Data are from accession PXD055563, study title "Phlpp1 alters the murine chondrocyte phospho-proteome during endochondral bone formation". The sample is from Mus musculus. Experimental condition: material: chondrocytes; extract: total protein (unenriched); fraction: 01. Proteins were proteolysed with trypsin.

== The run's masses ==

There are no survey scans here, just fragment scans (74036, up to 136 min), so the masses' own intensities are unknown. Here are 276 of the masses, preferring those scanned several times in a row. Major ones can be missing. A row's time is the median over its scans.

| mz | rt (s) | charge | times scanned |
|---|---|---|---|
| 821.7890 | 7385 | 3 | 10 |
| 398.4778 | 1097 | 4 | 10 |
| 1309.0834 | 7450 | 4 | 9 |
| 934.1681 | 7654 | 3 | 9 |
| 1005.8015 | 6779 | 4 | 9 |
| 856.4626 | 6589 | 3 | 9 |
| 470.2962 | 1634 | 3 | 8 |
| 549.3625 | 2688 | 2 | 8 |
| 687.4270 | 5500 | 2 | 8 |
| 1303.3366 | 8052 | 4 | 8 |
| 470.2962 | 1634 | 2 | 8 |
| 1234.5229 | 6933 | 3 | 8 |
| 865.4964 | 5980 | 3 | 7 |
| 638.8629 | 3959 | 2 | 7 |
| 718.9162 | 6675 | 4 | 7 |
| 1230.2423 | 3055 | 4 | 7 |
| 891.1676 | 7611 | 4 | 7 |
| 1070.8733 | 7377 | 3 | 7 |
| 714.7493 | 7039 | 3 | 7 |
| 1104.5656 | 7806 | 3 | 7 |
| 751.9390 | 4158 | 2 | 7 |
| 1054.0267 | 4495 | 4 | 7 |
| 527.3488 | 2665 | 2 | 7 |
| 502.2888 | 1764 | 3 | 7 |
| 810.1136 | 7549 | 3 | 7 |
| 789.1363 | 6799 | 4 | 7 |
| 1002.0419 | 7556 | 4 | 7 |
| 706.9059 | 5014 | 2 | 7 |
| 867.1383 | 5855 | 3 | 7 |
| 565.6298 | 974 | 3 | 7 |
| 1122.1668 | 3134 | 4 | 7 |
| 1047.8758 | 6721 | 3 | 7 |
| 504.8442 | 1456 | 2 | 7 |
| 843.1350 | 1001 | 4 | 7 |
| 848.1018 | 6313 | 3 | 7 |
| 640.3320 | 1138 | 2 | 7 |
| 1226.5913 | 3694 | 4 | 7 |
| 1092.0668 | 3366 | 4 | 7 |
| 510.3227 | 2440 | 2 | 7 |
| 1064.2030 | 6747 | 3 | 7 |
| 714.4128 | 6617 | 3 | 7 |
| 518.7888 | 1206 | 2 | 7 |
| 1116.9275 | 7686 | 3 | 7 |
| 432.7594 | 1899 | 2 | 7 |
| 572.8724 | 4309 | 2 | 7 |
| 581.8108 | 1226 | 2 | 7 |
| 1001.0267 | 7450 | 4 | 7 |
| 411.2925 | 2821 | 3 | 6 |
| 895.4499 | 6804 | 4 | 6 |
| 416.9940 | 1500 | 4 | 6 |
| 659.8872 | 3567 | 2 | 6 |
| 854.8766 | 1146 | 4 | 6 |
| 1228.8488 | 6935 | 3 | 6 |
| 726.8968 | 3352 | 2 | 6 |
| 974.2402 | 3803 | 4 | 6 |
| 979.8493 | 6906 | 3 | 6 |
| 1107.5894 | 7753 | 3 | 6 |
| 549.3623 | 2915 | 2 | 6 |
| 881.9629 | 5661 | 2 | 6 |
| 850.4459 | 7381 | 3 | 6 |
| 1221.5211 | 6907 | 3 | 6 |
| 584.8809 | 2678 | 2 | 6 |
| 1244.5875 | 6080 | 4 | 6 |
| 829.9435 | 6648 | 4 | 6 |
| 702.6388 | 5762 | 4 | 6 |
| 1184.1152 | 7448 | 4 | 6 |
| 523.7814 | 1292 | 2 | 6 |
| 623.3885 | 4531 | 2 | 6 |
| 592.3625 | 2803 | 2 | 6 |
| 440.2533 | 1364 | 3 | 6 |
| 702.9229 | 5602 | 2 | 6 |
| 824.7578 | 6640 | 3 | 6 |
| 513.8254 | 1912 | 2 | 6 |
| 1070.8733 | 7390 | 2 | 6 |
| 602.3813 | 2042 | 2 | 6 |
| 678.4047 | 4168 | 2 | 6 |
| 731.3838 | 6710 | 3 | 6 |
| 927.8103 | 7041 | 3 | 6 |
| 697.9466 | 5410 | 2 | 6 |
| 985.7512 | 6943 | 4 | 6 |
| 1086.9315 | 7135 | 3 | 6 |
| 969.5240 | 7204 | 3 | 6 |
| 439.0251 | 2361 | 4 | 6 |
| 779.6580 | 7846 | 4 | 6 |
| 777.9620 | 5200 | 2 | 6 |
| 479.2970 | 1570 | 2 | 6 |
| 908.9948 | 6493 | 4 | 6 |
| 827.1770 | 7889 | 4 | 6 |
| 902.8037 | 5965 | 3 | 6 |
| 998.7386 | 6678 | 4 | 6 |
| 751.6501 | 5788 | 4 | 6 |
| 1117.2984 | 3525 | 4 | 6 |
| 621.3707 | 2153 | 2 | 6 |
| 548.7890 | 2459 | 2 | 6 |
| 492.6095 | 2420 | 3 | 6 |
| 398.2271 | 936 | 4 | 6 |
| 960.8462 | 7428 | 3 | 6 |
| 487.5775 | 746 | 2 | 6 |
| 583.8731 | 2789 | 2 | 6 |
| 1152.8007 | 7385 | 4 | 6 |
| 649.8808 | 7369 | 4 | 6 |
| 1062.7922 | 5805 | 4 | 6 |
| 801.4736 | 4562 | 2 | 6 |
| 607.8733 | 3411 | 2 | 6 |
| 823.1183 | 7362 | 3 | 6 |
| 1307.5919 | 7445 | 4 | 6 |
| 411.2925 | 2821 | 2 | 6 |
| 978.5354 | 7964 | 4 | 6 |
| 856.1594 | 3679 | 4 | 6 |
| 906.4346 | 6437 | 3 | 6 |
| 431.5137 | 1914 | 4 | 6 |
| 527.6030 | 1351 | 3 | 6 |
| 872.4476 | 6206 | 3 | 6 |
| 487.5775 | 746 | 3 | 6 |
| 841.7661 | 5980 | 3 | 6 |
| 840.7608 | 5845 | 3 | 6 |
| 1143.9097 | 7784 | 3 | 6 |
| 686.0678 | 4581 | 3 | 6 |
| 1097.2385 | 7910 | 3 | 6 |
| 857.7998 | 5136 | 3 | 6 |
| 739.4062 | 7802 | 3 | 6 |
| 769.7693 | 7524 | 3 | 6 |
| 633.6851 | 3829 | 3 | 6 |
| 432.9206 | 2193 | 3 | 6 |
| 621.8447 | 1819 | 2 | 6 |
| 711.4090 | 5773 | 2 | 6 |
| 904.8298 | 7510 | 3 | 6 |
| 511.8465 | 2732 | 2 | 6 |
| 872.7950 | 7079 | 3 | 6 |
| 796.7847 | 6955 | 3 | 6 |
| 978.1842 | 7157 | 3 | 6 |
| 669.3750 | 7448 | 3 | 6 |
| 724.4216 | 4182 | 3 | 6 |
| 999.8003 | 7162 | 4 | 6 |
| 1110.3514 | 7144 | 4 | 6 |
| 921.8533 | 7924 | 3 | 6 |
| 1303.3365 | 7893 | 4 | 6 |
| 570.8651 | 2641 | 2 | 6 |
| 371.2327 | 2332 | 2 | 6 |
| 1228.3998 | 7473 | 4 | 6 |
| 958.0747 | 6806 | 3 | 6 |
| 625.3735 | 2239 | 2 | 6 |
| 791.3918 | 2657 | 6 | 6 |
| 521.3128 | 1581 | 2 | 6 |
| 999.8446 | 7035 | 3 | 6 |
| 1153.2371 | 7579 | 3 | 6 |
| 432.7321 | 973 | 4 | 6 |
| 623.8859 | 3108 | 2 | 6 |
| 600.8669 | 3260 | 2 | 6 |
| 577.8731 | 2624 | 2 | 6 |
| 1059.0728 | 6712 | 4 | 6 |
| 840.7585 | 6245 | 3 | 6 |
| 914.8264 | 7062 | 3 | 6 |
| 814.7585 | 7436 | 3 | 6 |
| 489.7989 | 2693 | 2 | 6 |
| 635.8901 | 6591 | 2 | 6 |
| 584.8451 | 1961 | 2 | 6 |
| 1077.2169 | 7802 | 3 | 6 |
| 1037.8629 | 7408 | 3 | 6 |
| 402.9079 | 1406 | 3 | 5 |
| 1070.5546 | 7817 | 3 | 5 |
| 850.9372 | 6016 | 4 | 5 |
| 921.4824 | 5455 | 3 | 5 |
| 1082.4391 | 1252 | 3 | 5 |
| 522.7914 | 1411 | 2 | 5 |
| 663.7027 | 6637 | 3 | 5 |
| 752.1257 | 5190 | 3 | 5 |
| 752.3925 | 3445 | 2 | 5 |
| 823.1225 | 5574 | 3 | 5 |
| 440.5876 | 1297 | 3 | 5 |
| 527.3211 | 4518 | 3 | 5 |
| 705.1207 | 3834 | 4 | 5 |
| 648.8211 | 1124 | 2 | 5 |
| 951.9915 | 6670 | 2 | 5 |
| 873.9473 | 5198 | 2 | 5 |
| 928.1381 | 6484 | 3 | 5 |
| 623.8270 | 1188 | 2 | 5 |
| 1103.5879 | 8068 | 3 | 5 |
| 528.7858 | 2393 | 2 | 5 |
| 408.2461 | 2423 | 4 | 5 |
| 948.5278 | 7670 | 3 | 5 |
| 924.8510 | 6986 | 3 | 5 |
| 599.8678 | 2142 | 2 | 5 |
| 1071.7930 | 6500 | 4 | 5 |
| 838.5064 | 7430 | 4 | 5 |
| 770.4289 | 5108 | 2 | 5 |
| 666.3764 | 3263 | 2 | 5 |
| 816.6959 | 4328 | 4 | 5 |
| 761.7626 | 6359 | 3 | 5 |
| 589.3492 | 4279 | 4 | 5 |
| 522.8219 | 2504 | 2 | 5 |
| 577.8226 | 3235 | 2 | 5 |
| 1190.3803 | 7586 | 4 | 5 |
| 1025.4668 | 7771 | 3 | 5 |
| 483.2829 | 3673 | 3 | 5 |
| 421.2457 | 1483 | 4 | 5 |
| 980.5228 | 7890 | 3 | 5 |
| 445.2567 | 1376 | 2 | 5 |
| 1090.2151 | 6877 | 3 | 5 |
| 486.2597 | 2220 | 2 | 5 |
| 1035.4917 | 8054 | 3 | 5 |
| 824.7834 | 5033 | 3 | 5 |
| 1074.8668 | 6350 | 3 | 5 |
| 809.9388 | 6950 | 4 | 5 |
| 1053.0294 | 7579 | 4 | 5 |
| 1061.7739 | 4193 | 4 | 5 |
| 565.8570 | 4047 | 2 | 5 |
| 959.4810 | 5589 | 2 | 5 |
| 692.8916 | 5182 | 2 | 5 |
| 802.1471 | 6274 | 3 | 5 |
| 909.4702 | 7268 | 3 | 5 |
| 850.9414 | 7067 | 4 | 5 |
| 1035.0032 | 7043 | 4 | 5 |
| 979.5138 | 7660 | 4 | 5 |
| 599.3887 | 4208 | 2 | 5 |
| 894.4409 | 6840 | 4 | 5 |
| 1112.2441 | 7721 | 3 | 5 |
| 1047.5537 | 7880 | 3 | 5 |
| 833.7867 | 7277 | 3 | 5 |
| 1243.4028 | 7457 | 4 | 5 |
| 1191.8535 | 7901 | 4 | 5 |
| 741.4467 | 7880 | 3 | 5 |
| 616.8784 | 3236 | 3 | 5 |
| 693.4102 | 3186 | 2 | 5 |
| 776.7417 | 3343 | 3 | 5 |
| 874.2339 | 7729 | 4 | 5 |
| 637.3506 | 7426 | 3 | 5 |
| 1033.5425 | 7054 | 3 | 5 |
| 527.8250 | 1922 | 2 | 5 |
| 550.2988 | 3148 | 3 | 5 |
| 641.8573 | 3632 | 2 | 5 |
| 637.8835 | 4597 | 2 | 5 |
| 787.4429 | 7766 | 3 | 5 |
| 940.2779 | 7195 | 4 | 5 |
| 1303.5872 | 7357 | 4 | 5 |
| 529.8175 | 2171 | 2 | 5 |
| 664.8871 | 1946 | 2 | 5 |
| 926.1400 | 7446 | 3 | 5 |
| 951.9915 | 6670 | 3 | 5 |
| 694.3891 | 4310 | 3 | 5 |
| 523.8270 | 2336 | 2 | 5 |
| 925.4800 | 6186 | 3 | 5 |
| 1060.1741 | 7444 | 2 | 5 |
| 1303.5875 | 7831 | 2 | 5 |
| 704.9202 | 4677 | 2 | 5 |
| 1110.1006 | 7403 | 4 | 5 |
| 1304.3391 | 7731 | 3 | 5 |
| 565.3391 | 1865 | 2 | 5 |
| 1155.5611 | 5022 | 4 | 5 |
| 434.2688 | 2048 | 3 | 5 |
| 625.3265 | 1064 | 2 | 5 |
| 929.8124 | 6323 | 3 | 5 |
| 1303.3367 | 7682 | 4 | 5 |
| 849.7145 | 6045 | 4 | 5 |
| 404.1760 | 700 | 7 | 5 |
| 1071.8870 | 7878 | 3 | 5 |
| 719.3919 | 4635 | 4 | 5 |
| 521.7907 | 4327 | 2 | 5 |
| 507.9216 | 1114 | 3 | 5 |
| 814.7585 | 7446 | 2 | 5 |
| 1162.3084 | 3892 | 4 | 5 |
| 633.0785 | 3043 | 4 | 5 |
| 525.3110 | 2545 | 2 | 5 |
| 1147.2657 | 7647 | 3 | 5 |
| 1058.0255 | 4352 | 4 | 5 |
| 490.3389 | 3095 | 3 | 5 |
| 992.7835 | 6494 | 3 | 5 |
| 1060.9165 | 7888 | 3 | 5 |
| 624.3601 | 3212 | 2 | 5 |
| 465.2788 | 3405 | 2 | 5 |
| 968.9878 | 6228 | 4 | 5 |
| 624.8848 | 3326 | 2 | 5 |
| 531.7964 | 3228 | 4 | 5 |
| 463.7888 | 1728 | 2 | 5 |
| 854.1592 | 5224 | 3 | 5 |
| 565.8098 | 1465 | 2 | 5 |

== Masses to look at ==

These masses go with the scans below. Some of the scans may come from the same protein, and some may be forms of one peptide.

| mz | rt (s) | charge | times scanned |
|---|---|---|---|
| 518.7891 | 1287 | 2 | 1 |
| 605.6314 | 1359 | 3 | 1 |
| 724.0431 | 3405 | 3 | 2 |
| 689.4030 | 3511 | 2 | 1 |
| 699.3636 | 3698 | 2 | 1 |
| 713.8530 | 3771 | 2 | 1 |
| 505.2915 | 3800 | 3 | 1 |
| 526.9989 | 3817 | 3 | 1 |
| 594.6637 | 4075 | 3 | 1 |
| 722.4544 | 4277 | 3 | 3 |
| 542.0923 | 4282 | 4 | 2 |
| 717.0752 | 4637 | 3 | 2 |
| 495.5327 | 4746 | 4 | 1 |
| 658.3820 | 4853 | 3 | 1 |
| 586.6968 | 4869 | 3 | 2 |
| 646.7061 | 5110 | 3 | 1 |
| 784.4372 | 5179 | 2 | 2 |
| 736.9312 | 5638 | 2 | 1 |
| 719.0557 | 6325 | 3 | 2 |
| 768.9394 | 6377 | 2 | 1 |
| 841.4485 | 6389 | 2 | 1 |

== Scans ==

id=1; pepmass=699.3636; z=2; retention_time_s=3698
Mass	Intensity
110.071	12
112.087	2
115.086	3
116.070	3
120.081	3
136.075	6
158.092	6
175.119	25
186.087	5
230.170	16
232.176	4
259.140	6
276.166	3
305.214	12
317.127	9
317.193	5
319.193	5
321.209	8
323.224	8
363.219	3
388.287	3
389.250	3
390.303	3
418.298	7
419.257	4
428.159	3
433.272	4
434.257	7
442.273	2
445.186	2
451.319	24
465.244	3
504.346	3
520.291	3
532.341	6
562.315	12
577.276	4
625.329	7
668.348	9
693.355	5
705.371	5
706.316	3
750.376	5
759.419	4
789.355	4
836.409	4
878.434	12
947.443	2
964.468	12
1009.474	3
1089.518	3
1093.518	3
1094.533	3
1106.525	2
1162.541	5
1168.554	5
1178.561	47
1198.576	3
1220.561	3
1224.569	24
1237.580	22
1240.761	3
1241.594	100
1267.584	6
Matched peaks: 175.119 (y1 +R); 276.166 (y2 +T); 389.250 (y3 +L); 520.291 (y4 +M); 705.371 (y6 +GQ); 836.409 (y7 +M); 964.468 (y8 +Q); 434.257 (b1 +[TMTpro]-E); 562.315 (b2 +Q); 693.355 (b3 +M); 750.376 (b4 +G); 878.434 (b5 +Q); 1009.474 (b6 +M); 158.092 (y1-17); 259.140 (y2-17); 947.443 (y8-17); 317.127 (int QMG); 445.186 (int QMGQ); 112.087 (Imm-R-17); 305.214 (cleaved tag)
Proposed peptide: [TMTpro]-EQMGQMLTR (secure)
Protein: Transcriptional regulator QRICH1 (Qrich1, Q3UA37)

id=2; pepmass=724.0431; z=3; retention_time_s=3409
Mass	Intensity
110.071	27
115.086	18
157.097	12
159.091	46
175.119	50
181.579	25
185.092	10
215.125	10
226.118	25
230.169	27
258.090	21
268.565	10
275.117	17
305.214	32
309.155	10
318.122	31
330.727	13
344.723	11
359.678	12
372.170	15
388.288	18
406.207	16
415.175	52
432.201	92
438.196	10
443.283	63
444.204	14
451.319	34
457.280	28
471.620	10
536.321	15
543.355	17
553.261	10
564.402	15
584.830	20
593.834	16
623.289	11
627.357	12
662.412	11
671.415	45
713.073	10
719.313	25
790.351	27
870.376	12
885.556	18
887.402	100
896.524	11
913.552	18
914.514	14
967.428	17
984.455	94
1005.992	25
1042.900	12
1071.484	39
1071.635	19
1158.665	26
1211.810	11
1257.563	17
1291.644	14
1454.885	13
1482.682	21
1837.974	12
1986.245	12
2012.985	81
Matched peaks: 175.119 (y1 +R); 432.201 (y3 +PC[Carbamidomethyl]); 719.313 (y6 +GTE); 790.351 (y7 +A); 887.402 (y8 +P); 444.204 (y8^2); 984.455 (y9 +P); 1071.484 (y10 +S); 1257.563 (y11 +W); 1482.682 (y13 +PQ); 344.723 (b3^2 +[TMTpro]-RVQ); 913.552 (b5 +PQ); 457.280 (b5^2); 593.834 (b7^2 +WS); 318.122 (y2-17); 415.175 (y3-17); 870.376 (y8-17); 967.428 (y9-17); 543.355 (b2-17); 671.415 (b3-17); 896.524 (b5-17); 584.830 (b7-18^2); 885.556 (a5); 157.097 (int SP-28); 185.092 (int SP); 226.118 (int QP); 258.090 (int PC[Carbamidomethyl]); 553.261 (int PPAGTE); 159.091 (Imm-W); 305.214 (cleaved tag)
Proposed peptide: [TMTpro]-RVQPQWSPPAGTEPC[Carbamidomethyl]R (secure)
Protein: Cysteine--tRNA ligase, cytoplasmic (Cars1, Q9ER72)

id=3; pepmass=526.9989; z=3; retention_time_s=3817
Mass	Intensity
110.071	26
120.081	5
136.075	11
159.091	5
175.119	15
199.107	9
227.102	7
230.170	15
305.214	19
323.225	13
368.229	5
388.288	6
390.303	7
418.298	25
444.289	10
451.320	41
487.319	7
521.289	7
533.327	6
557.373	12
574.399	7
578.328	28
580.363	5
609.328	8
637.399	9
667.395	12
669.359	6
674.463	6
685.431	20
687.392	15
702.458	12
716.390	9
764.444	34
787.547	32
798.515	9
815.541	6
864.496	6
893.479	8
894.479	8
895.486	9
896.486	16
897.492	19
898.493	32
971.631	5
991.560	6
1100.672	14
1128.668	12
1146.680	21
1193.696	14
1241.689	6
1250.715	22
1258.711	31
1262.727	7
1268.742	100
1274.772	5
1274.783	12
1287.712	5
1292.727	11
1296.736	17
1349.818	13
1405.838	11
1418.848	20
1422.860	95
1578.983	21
Matched peaks: 451.320 (y1 +K[TMTpro]); 580.363 (y2 +E); 667.395 (y3 +S); 764.444 (y4 +P); 574.399 (b2 +[TMTpro]-RI); 702.458 (b3 +Q); 815.541 (b4 +L); 1128.668 (b7 +PSE); 1100.672 (y7-18); 557.373 (b2-17); 685.431 (b3-17); 798.515 (b4-17); 674.463 (a3); 787.547 (a4); 1578.983 (p); 305.214 (cleaved tag)
Proposed peptide: [TMTpro]-RIQLPSEK[TMTpro] (secure)
Protein: Gamma-aminobutyric acid receptor-associated protein-like 2 (Gabarapl2, P60521)

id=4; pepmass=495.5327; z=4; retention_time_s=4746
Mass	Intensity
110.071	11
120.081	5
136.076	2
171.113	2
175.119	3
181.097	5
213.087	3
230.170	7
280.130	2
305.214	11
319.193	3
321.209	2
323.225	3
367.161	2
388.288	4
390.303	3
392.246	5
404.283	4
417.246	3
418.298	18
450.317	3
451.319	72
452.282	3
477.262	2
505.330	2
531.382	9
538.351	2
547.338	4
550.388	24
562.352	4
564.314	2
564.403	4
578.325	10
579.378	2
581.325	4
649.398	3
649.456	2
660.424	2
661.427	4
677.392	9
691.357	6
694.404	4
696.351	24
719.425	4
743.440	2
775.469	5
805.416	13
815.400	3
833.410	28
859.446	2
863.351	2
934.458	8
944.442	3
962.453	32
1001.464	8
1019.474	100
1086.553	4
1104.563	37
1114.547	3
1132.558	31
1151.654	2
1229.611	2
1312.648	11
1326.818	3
Matched peaks: 451.319 (y1 +K[TMTpro]); 550.388 (y2 +V); 649.456 (y3 +V); 452.282 (b1 +[TMTpro]-F); 581.325 (b2 +E); 696.351 (b3 +D); 833.410 (b4 +H); 962.453 (b5 +E); 1019.474 (b6 +G); 1132.558 (b7 +L); 1229.611 (b8 +P); 815.400 (b4-18); 944.442 (b5-18); 1001.464 (b6-18); 1114.547 (b7-18); 1312.648 (b9-18); 805.416 (a4); 934.458 (a5); 1104.563 (a7); 171.113 (int GL); 110.071 (Imm-H); 120.081 (Imm-F); 305.214 (cleaved tag)
Proposed peptide: [TMTpro]-FEDHEGLPTVVK[TMTpro] (secure)
Protein: Cysteine--tRNA ligase, cytoplasmic (Cars1, Q9ER72)

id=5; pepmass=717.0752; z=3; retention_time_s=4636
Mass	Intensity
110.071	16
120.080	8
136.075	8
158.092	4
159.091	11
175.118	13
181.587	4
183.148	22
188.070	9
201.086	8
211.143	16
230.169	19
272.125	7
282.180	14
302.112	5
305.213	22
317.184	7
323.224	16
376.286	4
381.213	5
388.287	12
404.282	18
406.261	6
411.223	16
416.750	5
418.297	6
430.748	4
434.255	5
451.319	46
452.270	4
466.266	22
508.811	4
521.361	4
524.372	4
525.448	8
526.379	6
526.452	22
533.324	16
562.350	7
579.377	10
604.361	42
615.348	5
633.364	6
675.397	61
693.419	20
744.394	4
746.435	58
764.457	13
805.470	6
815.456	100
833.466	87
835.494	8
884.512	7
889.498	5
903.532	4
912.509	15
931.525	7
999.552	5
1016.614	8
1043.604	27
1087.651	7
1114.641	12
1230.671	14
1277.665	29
Matched peaks: 451.319 (y1 +K[TMTpro]); 579.377 (y2 +Q); 693.419 (y3 +N); 764.457 (y4 +A); 835.494 (y5 +A); 404.282 (b1 +[TMTpro]-V); 533.324 (b2 +E); 604.361 (b3 +A); 675.397 (b4 +A); 746.435 (b5 +A); 833.466 (b6 +S); 1043.604 (b8 +PI); 1114.641 (b9 +A); 562.350 (y2-17); 889.498 (y6-17); 815.456 (b6-18); 912.509 (b7-18); 376.286 (a1); 805.470 (a6); 183.148 (int PI-28); 201.086 (int EA); 211.143 (int PI); 272.125 (int EAA); 282.180 (int PIA); 411.223 (int PIAE); 305.213 (cleaved tag)
Proposed peptide: [TMTpro]-VEAAASPIAEAAANQK[TMTpro] (secure)
Protein: Coiled-coil domain-containing protein 8 homolog (Ccdc8, D3YZV8)

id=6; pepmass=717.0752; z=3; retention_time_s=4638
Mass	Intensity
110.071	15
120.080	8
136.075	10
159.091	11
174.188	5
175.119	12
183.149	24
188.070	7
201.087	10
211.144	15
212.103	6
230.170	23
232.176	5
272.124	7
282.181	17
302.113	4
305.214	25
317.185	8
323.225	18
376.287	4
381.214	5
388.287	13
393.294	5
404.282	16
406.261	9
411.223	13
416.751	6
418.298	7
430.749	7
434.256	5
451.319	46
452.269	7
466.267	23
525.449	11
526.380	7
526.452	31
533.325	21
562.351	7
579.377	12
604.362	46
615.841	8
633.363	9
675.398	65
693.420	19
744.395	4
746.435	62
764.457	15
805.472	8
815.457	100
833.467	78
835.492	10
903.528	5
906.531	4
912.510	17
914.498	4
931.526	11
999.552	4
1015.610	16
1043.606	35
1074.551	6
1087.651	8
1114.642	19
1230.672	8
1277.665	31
Same precursor as scan 5 and at about the same time. Recurring here: that scan's b6, b8, b9, y1, y2, y3, y4 and y5.
Matched peaks: 451.319 (y1 +K[TMTpro]); 579.377 (y2 +Q); 693.420 (y3 +N); 764.457 (y4 +A); 835.492 (y5 +A); 906.531 (y6 +A); 404.282 (b1 +[TMTpro]-V); 533.325 (b2 +E); 604.362 (b3 +A); 675.398 (b4 +A); 746.435 (b5 +A); 833.467 (b6 +S); 1043.606 (b8 +PI); 1114.642 (b9 +A); 562.351 (y2-17); 815.457 (b6-18); 912.510 (b7-18); 376.287 (a1); 805.472 (a6); 1015.610 (a8); 183.149 (int PI-28); 201.087 (int EA); 211.144 (int PI); 272.124 (int EAA); 282.181 (int PIA); 411.223 (int PIAE); 305.214 (cleaved tag)
Proposed peptide: [TMTpro]-VEAAASPIAEAAANQK[TMTpro] (secure)
Protein: Coiled-coil domain-containing protein 8 homolog (Ccdc8, D3YZV8)

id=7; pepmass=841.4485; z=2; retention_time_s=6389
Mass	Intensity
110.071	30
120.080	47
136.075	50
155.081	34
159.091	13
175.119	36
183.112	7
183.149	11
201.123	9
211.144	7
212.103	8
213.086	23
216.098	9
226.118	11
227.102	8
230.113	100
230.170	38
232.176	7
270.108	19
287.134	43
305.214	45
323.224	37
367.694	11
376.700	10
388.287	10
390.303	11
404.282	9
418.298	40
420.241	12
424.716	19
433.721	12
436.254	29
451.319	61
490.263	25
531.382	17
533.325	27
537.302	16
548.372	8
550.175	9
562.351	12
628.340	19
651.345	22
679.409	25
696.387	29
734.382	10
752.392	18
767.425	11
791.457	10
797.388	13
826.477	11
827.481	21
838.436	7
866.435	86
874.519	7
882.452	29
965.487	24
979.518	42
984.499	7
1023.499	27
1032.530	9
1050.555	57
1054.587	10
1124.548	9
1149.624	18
Matched peaks: 230.113 (y2 +PN); 287.134 (y3 +G); 436.254 (b1 +[TMTpro]-M); 537.302 (b2 +T); 651.345 (b3 +N); 752.392 (b4 +T); 866.435 (b5 +N); 979.518 (b6 +L); 1050.555 (b7 +A); 1149.624 (b8 +V); 212.103 (y2-18); 213.086 (y2-17); 270.108 (y3-17); 734.382 (b4-18); 838.436 (a5); 120.080 (Imm-F); 305.214 (cleaved tag)
Proposed peptide: [TMTpro]-MTNTNLAVVFGPN (secure)
Protein: Rho GTPase-activating protein 1 (Arhgap1, Q5FWK3)

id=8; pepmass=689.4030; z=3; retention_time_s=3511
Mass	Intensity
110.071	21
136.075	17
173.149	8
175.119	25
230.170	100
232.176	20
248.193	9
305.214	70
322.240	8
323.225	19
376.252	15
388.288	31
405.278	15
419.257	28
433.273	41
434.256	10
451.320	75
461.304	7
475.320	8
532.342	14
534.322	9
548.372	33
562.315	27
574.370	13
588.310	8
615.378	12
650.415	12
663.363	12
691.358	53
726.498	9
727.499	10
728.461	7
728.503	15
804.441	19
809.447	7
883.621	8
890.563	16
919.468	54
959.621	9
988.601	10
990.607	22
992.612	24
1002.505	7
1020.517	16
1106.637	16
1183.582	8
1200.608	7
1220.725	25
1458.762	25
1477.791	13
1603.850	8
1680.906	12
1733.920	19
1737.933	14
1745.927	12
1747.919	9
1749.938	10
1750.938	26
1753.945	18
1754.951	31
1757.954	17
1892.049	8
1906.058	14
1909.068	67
Matched peaks: 451.320 (y1 +K[TMTpro]); 883.621 (y2 +K[TMTpro]); 574.370 (y4^2 +TY); 433.273 (b1 +[TMTpro]-Q); 562.315 (b2 +E); 691.358 (b3 +E); 804.441 (b4 +I); 919.468 (b5 +D); 1020.517 (b6 +T); 1183.582 (b7 +Y); 1002.505 (b6-18); 405.278 (a1); 534.322 (a2); 663.363 (a3); 136.075 (Imm-Y); 305.214 (cleaved tag)
Proposed peptide: [TMTpro]-QEEIDTYK[TMTpro]K[TMTpro] (secure)
Protein: ELKS/Rab6-interacting/CAST family member 1 (Erc1, Q99MI1)
Apparently also in the isolation window: [TMTpro]-NPVIAQK[TMTpro] (2+), giving 615.378 (b3); 650.415 (y3); 728.461 (b4); 959.621 (y6)

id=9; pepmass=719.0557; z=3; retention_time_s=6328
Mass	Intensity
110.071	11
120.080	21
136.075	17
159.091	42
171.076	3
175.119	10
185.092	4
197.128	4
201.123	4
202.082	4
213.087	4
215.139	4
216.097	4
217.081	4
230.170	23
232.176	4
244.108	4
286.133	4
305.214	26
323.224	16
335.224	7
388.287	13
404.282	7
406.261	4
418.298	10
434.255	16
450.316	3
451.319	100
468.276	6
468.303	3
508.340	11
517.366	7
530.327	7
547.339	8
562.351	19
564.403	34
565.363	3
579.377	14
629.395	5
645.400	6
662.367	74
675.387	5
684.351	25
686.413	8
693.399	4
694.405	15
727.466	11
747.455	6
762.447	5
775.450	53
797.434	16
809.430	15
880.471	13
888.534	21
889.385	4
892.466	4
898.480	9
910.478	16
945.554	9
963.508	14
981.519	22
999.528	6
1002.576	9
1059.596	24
Matched peaks: 451.319 (y1 +K[TMTpro]); 579.377 (y2 +Q); 694.405 (y3 +D); 809.430 (y4 +D); 910.478 (y5 +T); 434.255 (b1 +[TMTpro]-E); 547.339 (b2 +L); 662.367 (b3 +D); 775.450 (b4 +L); 888.534 (b5 +L); 945.554 (b6 +G); 1002.576 (b7 +G); 1059.596 (b8 +G); 562.351 (y2-17); 892.466 (y5-18); 406.261 (a1); 747.455 (a4); 217.081 (int TD); 244.108 (int GW); 159.091 (Imm-W); 305.214 (cleaved tag)
Proposed peptide: [TMTpro]-ELDLLGGGWTDDQK[TMTpro] (secure)
Protein: SH3 domain-binding protein 4 (Sh3bp4, Q921I6)
Apparently also in the isolation window: [TMTpro]-YSELTTLTSQYIK[TMTpro] (3+), giving 564.403 (y2); 684.351 (b3); 727.466 (y3); 797.434 (b4); 898.480 (b5); 999.528 (b6)

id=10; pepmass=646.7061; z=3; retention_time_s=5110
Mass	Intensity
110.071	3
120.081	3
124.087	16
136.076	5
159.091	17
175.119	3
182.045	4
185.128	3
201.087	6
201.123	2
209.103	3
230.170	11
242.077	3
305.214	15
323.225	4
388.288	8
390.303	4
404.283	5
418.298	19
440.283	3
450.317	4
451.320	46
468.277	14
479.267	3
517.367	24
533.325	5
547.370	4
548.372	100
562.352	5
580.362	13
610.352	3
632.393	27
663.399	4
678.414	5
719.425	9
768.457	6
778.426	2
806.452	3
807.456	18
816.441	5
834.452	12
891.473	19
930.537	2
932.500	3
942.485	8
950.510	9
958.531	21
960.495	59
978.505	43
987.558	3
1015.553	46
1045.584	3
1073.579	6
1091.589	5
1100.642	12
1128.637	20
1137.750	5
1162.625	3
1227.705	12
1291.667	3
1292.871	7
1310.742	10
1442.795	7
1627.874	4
Matched peaks: 451.320 (y1 +K[TMTpro]); 548.372 (y2 +P); 610.352 (y9^2); 418.298 (b1 +[TMTpro]-L); 517.367 (b2 +V); 632.393 (b3 +D); 719.425 (b4 +S); 834.452 (b5 +D); 891.473 (b6 +G); 978.505 (b7 +S); 1091.589 (b8 +L); 1162.625 (b9 +A); 1291.667 (b10 +E); 816.441 (b5-18); 960.495 (b7-18); 1073.579 (b8-18); 390.303 (a1); 806.452 (a5); 950.510 (a7); 185.128 (int LA); 201.087 (int AE); 201.123 (int SL); 305.214 (cleaved tag)
Proposed peptide: [TMTpro]-LVDSDGSLAEVPK[TMTpro] (secure)
Protein: Metalloreductase STEAP3 (Steap3, Q8CI59)

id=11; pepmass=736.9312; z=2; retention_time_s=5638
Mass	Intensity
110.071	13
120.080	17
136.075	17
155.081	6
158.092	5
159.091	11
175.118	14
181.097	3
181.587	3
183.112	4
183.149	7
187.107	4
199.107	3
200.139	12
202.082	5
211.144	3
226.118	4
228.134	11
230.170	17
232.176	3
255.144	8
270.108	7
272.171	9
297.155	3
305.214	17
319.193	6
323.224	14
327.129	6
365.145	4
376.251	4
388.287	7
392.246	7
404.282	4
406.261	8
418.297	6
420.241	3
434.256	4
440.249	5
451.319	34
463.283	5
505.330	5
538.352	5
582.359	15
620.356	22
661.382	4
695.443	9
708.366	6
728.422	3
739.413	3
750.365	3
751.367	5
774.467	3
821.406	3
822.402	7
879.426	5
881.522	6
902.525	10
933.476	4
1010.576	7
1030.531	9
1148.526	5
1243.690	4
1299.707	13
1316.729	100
Matched peaks: 175.118 (y1 +R); 272.171 (y2 +P); 1010.576 (y8); 392.246 (b1 +[TMTpro]-S); 463.283 (b2 +A); 661.382 (b4 +PT); 774.467 (b5 +L); 902.525 (b6 +Q); 158.092 (y1-17); 255.144 (y2-17); 728.422 (p-17^2); 159.091 (Imm-W); 305.214 (cleaved tag)
Proposed peptide: [TMTpro]-SAPTLQWLPR (secure)
Protein: Killer cell lectin-like receptor subfamily G member 2 (Klrg2, Q3UM83)

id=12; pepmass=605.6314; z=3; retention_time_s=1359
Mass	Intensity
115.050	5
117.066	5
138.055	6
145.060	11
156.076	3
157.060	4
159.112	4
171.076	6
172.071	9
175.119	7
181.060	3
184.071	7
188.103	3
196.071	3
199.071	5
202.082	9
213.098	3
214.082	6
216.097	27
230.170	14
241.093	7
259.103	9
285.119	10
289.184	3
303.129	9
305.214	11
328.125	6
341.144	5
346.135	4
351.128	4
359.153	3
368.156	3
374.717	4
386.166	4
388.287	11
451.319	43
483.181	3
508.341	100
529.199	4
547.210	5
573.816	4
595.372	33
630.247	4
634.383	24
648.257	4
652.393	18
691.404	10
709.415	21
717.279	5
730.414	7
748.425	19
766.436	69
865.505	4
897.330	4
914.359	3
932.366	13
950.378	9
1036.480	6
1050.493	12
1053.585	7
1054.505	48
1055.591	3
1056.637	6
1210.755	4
Matched peaks: 451.319 (y1 +K[TMTpro]); 508.341 (y2 +G); 595.372 (y3 +S); 652.393 (y4 +G); 709.415 (y5 +G); 766.436 (y6 +G); 865.505 (y7 +V); 216.097 (b2 +TN); 303.129 (b3 +S); 950.378 (b11); 289.184 (y3-18^2); 634.383 (y4-18); 691.404 (y5-18); 748.425 (y6-18); 374.717 (y6-18^2); 199.071 (b2-17); 285.119 (b3-18); 386.166 (b4-18); 932.366 (b11-18); 188.103 (a2); 115.050 (int GG); 117.066 (int GS-28); 145.060 (int GS); 172.071 (int GN); 184.071 (int NS-18); 202.082 (int NS); 241.093 (int SGN-18); 259.103 (int SGN); 346.135 (int SSGN); 305.214 (cleaved tag)
Proposed peptide: TNSTGGSSGNSVGGGSGK[TMTpro] (secure)
Protein: ELKS/Rab6-interacting/CAST family member 1 (Erc1, Q99MI1)

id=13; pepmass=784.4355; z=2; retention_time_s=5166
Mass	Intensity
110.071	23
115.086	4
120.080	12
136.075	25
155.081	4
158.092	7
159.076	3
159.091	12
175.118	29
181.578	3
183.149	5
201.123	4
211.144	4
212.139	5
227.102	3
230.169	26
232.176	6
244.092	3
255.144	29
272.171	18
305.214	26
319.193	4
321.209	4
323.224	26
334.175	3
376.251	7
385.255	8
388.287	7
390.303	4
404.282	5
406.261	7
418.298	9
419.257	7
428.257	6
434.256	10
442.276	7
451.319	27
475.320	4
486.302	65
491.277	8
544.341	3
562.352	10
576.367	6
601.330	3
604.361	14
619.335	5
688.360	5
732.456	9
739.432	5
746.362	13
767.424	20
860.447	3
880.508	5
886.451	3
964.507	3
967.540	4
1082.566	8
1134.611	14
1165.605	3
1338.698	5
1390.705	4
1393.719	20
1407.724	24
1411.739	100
Matched peaks: 175.118 (y1 +R); 272.171 (y2 +P); 385.255 (y3 +L); 486.302 (y4 +T); 601.330 (y5 +D); 688.360 (y6 +S); 964.507 (y8 +YL); 1134.611 (y10 +GL); 434.256 (b1 +[TMTpro]-E); 491.277 (b2 +G); 604.361 (b3 +L); 767.424 (b4 +Y); 880.508 (b5 +L); 967.540 (b6 +S); 1082.566 (b7 +D); 158.092 (y1-17); 255.144 (y2-17); 1165.605 (b8-18); 406.261 (a1); 576.367 (a3); 739.432 (a4); 334.175 (int GLY); 136.075 (Imm-Y); 305.214 (cleaved tag)
Proposed peptide: [TMTpro]-EGLYLSDTLPR (secure)
Protein: Pleckstrin homology-like domain family B member 2 (Phldb2, Q8K1N2)

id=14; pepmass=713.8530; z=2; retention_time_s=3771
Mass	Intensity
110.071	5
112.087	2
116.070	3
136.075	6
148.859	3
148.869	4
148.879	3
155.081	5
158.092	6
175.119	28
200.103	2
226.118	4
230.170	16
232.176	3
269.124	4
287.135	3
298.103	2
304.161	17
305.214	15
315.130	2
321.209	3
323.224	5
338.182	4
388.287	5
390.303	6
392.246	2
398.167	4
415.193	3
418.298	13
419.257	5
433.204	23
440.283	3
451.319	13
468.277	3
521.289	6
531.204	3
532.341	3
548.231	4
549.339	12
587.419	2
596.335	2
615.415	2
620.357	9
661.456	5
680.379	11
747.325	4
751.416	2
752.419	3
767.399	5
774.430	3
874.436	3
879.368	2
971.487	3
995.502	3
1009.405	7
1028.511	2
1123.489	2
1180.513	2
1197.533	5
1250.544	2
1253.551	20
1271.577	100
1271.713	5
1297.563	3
Matched peaks: 175.119 (y1 +R); 304.161 (y2 +E); 433.204 (y3 +E); 548.231 (y4 +D); 747.325 (y6 +AQ); 1009.405 (y8 +MM); 418.298 (b1 +[TMTpro]-L); 549.339 (b2 +M); 680.379 (b3 +M); 751.416 (b4 +A); 158.092 (y1-17); 287.135 (y2-17); 415.193 (y3-18); 531.204 (y4-17); 390.303 (a1); 315.130 (int AQD); 112.087 (Imm-R-17); 305.214 (cleaved tag)
Proposed peptide: [TMTpro]-LMMAQDEER (secure)
Protein: Exportin-T (Xpot, Q9CRT8)

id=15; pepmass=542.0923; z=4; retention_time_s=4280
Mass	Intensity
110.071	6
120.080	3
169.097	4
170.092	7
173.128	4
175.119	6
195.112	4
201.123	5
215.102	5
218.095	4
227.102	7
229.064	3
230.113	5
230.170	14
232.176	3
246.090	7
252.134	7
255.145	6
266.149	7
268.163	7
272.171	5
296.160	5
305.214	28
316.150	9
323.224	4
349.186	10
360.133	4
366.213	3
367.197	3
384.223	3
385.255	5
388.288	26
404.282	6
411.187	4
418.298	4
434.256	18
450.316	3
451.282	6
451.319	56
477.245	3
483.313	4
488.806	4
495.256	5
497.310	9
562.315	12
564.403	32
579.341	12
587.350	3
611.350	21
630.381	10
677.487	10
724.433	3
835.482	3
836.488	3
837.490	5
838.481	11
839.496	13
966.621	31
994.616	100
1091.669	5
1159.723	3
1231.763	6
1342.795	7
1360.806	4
Matched peaks: 451.319 (y1 +K[TMTpro]); 564.403 (y2 +L); 677.487 (y3 +L); 434.256 (b1 +[TMTpro]-E); 562.315 (b2 +Q); 994.616 (b3 +K[TMTpro]); 1091.669 (b4 +P); 630.381 (b6^2 +PA); 1360.806 (b7 +T); 488.806 (b3-18^2); 1342.795 (b7-18); 966.621 (a3); 169.097 (int PA); 195.112 (int PP); 230.113 (int TQ); 266.149 (int PPA); 367.197 (int PPAT); 495.256 (int PPATQ); 305.214 (cleaved tag)
Proposed peptide: [TMTpro]-EQK[TMTpro]PPATQLLK[TMTpro] (secure)
Protein: Cysteine--tRNA ligase, cytoplasmic (Cars1, Q9ER72)

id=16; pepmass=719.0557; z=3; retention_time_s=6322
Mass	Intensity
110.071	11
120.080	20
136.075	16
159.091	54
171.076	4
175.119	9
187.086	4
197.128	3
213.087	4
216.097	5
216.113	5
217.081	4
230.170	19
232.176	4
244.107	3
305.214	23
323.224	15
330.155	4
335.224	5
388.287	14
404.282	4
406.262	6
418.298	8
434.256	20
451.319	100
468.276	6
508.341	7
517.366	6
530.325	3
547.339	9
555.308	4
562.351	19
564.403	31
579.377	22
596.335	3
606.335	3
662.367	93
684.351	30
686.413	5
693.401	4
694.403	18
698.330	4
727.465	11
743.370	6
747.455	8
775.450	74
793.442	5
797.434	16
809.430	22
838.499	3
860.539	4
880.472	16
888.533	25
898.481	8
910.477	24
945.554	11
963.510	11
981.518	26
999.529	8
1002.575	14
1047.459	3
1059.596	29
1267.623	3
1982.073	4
The same precursor as scan 9 and at about the same time. Shared peaks include that scan's b6, b7, b8, y1, y2, y3, y4 and y5.
Matched peaks: 451.319 (y1 +K[TMTpro]); 579.377 (y2 +Q); 694.403 (y3 +D); 809.430 (y4 +D); 910.477 (y5 +T); 1267.623 (y9); 434.256 (b1 +[TMTpro]-E); 547.339 (b2 +L); 662.367 (b3 +D); 775.450 (b4 +L); 888.533 (b5 +L); 945.554 (b6 +G); 1002.575 (b7 +G); 1059.596 (b8 +G); 562.351 (y2-17); 406.262 (a1); 747.455 (a4); 860.539 (a5); 216.113 (int GW-28); 217.081 (int TD); 244.107 (int GW); 159.091 (Imm-W); 305.214 (cleaved tag)
Proposed peptide: [TMTpro]-ELDLLGGGWTDDQK[TMTpro] (secure)
Protein: SH3 domain-binding protein 4 (Sh3bp4, Q921I6)
Apparently also in the isolation window: [TMTpro]-YSELTTLTSQYIK[TMTpro] (3+), giving 555.308 (b2); 564.403 (y2); 684.351 (b3); 727.465 (y3); 797.434 (b4); 898.481 (b5); 999.529 (b6)

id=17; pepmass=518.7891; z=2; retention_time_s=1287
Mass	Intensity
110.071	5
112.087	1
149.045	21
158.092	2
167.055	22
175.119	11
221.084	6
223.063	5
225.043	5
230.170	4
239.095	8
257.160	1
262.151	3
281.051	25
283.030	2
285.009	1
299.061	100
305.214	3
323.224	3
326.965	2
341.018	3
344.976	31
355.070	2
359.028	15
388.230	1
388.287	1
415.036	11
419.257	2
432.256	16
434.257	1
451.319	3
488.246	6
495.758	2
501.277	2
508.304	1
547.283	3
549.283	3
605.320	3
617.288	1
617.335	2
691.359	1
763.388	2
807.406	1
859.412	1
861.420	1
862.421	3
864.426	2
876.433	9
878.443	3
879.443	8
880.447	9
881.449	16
Matched peaks: 175.119 (y1 +R); 432.256 (y4 +GTV); 547.283 (y5 +D); 419.257 (b1 +[TMTpro]-N); 605.320 (b3 +AD); 763.388 (b5 +GT); 158.092 (y1-17); 257.160 (y2-17); 112.087 (Imm-R-17); 305.214 (cleaved tag)
Proposed peptide: [TMTpro]-NADGTVR (probable)
Protein: Aldo-keto reductase family 1 member A1 (Akr1a1, Q9JII6)

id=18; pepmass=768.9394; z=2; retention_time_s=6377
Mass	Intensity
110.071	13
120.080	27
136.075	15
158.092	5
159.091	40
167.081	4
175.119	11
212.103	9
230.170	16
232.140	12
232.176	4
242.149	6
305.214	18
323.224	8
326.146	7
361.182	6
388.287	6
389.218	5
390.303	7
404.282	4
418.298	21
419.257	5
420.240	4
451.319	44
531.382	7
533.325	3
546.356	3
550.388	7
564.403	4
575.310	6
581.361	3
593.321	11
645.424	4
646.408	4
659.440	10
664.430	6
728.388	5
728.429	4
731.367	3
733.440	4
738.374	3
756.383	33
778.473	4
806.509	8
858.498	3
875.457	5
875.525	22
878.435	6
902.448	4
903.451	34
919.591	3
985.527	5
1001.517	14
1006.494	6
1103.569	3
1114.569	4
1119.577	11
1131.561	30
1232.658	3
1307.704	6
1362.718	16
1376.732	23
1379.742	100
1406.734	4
Matched peaks: 175.119 (y1 +R); 232.140 (y2 +G); 361.182 (y3 +E); 731.367 (y6 +LQE); 878.435 (y7 +F); 1006.494 (y8 +Q); 1119.577 (y9 +I); 418.298 (b1 +[TMTpro]-L); 531.382 (b2 +I); 659.440 (b3 +Q); 806.509 (b4 +F); 919.591 (b5 +L); 158.092 (y1-17); 390.303 (a1); 120.080 (Imm-F); 305.214 (cleaved tag)
Proposed peptide: [TMTpro]-LIQFLQEEGR (secure)
Protein: Coiled-coil domain-containing protein 8 homolog (Ccdc8, D3YZV8)
Apparently also in the isolation window: [TMTpro]-NSSYFVEWIPNNVK[TMTpro] (3+), giving 451.319 (y1); 550.388 (y2); 593.321 (b3); 664.430 (y3); 756.383 (b4); 778.473 (y4); 875.525 (y5); 903.451 (b5); 1131.561 (b7)

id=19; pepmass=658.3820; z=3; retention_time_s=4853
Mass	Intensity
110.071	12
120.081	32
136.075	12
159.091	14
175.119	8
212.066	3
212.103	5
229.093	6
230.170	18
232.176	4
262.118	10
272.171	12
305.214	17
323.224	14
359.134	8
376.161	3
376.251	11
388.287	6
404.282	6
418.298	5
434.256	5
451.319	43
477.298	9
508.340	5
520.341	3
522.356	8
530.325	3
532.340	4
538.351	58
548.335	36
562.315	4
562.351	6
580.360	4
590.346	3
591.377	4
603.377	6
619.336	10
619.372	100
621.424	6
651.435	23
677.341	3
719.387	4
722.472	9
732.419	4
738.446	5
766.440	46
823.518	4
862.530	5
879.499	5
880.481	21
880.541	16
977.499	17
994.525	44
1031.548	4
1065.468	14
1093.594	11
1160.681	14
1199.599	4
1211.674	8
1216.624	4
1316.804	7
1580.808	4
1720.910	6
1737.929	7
Matched peaks: 451.319 (y1 +K[TMTpro]); 538.351 (y2 +S); 651.435 (y3 +I); 722.472 (y4 +A); 823.518 (y5 +T); 880.541 (y6 +G); 376.251 (b1 +[TMTpro]-A); 477.298 (b2 +T); 548.335 (b3 +A); 619.372 (b4 +A); 766.440 (b5 +F); 880.481 (b6 +N); 994.525 (b7 +N); 1093.594 (b8 +V); 862.530 (y6-18); 530.325 (b3-18); 977.499 (b7-17); 520.341 (a3); 591.377 (a4); 738.446 (a5); 229.093 (int NN); 262.118 (int FN); 376.161 (int FNN); 120.081 (Imm-F); 305.214 (cleaved tag)
Proposed peptide: [TMTpro]-ATAAFNNVGTAISK[TMTpro] (secure)
Protein: Tumor protein D53 (Tpd52l1, O54818)

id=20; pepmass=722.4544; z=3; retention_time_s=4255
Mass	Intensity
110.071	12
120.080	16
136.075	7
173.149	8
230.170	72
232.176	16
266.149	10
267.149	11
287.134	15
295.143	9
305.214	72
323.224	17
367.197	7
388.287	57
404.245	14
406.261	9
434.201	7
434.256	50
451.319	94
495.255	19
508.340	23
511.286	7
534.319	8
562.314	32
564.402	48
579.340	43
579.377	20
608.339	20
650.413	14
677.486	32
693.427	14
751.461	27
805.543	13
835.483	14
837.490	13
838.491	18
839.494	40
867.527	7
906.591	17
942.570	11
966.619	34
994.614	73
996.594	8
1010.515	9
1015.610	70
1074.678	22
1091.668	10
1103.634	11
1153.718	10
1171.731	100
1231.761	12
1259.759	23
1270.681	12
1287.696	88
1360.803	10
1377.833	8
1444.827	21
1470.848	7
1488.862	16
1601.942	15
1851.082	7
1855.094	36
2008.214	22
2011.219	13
The same neutral mass as scan 15, in a different charge state and at about the same time. Recurring here: scan 15's b1, b2, b3, b4, b7, y1, y2 and y3.
Matched peaks: 451.319 (y1 +K[TMTpro]); 564.402 (y2 +L); 677.486 (y3 +L); 805.543 (y4 +Q); 906.591 (y5 +T); 1074.678 (y7 +PA); 1171.731 (y8 +P); 434.256 (b1 +[TMTpro]-E); 562.314 (b2 +Q); 994.614 (b3 +K[TMTpro]); 1091.668 (b4 +P); 1259.759 (b6 +PA); 1360.803 (b7 +T); 1488.862 (b8 +Q); 1601.942 (b9 +L); 1153.718 (y8-18); 1470.848 (b8-18); 406.261 (a1); 534.319 (a2); 966.619 (a3); 1231.761 (a6); 266.149 (int PPA); 367.197 (int PPAT); 495.255 (int PPATQ); 511.286 (int PATQL); 608.339 (int PPATQL); 305.214 (cleaved tag)
Proposed peptide: [TMTpro]-EQK[TMTpro]PPATQLLK[TMTpro] (secure)
Protein: Cysteine--tRNA ligase, cytoplasmic (Cars1, Q9ER72)

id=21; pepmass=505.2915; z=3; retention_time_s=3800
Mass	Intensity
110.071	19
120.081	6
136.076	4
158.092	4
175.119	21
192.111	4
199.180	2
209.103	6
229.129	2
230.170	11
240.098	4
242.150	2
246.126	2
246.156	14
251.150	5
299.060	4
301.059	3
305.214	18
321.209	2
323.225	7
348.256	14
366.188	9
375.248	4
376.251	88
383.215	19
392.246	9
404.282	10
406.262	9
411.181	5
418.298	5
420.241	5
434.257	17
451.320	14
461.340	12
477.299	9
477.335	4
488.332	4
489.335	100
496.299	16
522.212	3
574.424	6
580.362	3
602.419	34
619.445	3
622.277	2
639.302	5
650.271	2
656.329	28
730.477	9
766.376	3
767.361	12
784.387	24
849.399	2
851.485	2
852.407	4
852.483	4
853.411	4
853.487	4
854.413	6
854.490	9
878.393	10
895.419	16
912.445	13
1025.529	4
Matched peaks: 175.119 (y1 +R); 246.156 (y2 +A); 383.215 (y3 +H); 192.111 (y3^2); 496.299 (y4 +L); 656.329 (y5 +C[Carbamidomethyl]); 784.387 (y6 +Q); 912.445 (y7 +Q); 1025.529 (y8 +L); 376.251 (b1 +[TMTpro]-A); 489.335 (b2 +L); 602.419 (b3 +L); 730.477 (b4 +Q); 158.092 (y1-17); 229.129 (y2-17); 366.188 (y3-17); 639.302 (y5-17); 767.361 (y6-17); 895.419 (y7-17); 348.256 (a1); 461.340 (a2); 574.424 (a3); 209.103 (int HA); 242.150 (int LQ); 251.150 (int LH); 411.181 (int C[Carbamidomethyl]LH); 110.071 (Imm-H); 305.214 (cleaved tag)
Proposed peptide: [TMTpro]-ALLQQC[Carbamidomethyl]LHAR (secure)
Protein: D-aminoacyl-tRNA deacylase 2 (Dtd2, Q8BHA3)

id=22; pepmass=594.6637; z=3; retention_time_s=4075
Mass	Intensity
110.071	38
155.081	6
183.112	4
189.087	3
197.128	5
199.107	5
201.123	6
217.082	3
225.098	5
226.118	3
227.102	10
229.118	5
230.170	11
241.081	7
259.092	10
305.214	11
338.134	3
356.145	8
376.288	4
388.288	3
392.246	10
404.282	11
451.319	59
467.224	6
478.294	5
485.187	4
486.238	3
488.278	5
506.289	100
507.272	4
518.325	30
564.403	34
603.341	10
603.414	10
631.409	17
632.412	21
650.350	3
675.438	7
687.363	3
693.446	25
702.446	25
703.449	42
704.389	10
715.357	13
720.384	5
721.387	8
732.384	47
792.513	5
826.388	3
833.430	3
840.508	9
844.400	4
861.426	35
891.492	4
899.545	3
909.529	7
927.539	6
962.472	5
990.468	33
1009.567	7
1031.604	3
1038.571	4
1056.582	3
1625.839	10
Matched peaks: 451.319 (y1 +K[TMTpro]); 564.403 (y2 +L); 693.446 (y3 +E); 792.513 (y4 +V); 392.246 (b1 +[TMTpro]-S); 506.289 (b2 +N); 603.341 (b3 +P); 732.384 (b4 +E); 861.426 (b5 +E); 990.468 (b6 +E); 675.438 (y3-18); 687.363 (y9-17^2); 488.278 (b2-18); 715.357 (b4-17); 844.400 (b5-17); 478.294 (a2); 704.389 (a4); 833.430 (a5); 962.472 (a6); 891.492 (p^2); 199.107 (int PE-28); 201.123 (int EV-28); 227.102 (int PE); 229.118 (int EV); 241.081 (int EE-18); 259.092 (int EE); 338.134 (int PEE-18); 356.145 (int PEE); 485.187 (int PEEE); 305.214 (cleaved tag)
Proposed peptide: [TMTpro]-SNPEEEVELK[TMTpro] (secure)
Protein: BAG family molecular chaperone regulator 1 (Bag1, Q60739)

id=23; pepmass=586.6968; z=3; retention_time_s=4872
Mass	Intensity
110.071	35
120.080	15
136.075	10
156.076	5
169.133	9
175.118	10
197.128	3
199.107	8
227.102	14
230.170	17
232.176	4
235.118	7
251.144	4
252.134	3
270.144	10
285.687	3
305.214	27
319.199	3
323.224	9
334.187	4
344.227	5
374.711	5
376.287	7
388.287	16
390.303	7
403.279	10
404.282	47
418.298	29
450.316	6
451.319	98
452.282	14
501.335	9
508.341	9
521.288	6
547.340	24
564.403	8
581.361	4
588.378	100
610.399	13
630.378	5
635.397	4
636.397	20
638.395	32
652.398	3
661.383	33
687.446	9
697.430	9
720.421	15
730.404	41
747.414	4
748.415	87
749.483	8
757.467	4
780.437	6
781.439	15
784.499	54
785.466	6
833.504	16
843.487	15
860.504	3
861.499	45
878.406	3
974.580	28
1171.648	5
Matched peaks: 451.319 (y1 +K[TMTpro]); 588.378 (y2 +H); 687.446 (y3 +V); 344.227 (y3^2); 784.499 (y4 +P); 418.298 (b1 +[TMTpro]-L); 547.340 (b2 +E); 661.383 (b3 +N); 748.415 (b4 +S); 861.499 (b5 +I); 974.580 (b6 +I); 730.404 (b4-18); 843.487 (b5-18); 390.303 (a1); 720.421 (a4); 833.504 (a5); 169.133 (int PV-28); 197.128 (int PV); 334.187 (int PVH); 110.071 (Imm-H); 305.214 (cleaved tag)
Proposed peptide: [TMTpro]-LENSIIPVHK[TMTpro] (secure)
Protein: Exocyst complex component 7 (Exoc7, O35250)

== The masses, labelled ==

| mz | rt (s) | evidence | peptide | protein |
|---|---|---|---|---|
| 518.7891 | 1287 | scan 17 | [TMTpro]-NADGTVR | Akr1a1 |
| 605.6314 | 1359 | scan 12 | TNSTGGSSGNSVGGGSGK[TMTpro] | Erc1 |
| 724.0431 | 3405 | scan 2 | [TMTpro]-RVQPQWSPPAGTEPC[Carbamidomethyl]R | Cars1 |
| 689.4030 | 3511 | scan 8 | [TMTpro]-QEEIDTYK[TMTpro]K[TMTpro] | Erc1 |
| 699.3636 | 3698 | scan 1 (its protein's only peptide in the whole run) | [TMTpro]-EQMGQMLTR | Qrich1 (rests on one peptide) |
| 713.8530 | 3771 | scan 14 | [TMTpro]-LMMAQDEER | Xpot |
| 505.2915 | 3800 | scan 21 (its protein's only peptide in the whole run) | [TMTpro]-ALLQQC[Carbamidomethyl]LHAR | Dtd2 (rests on one peptide) |
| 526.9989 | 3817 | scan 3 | [TMTpro]-RIQLPSEK[TMTpro] | Gabarapl2 |
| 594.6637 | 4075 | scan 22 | [TMTpro]-SNPEEEVELK[TMTpro] | Bag1 |
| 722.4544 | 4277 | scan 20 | [TMTpro]-EQK[TMTpro]PPATQLLK[TMTpro] | Cars1 |
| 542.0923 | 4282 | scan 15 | [TMTpro]-EQK[TMTpro]PPATQLLK[TMTpro] | Cars1 |
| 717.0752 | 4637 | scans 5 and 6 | [TMTpro]-VEAAASPIAEAAANQK[TMTpro] | Ccdc8 |
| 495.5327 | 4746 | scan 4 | [TMTpro]-FEDHEGLPTVVK[TMTpro] | Cars1 |
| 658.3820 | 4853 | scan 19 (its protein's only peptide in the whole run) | [TMTpro]-ATAAFNNVGTAISK[TMTpro] | Tpd52l1 (rests on one peptide) |
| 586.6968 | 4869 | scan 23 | [TMTpro]-LENSIIPVHK[TMTpro] | Exoc7 |
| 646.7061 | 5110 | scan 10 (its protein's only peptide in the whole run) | [TMTpro]-LVDSDGSLAEVPK[TMTpro] | Steap3 (rests on one peptide) |
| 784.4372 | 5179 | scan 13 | [TMTpro]-EGLYLSDTLPR | Phldb2 |
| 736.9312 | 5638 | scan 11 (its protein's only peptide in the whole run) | [TMTpro]-SAPTLQWLPR | Klrg2 (rests on one peptide) |
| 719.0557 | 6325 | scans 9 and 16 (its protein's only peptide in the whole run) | [TMTpro]-ELDLLGGGWTDDQK[TMTpro] | Sh3bp4 (rests on one peptide) |
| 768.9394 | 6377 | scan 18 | [TMTpro]-LIQFLQEEGR | Ccdc8 |
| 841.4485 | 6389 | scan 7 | [TMTpro]-MTNTNLAVVFGPN | Arhgap1 |

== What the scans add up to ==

- Scans 2, 4, 15 and 20: 3 peptides of Cysteine--tRNA ligase, cytoplasmic (Cars1, Q9ER72). These scans cover residues 96-111, 200-210 and 712-723 of its 831 residues.
- Scans 5, 6 and 18: 2 peptides of Coiled-coil domain-containing protein 8 homolog (Ccdc8, D3YZV8). These scans cover residues 41-50 and 456-471 of its 685 residues.
- Scans 8 and 12: 2 peptides of ELKS/Rab6-interacting/CAST family member 1 (Erc1, Q99MI1). These scans cover residues 35-52 and 644-652 of its 1120 residues.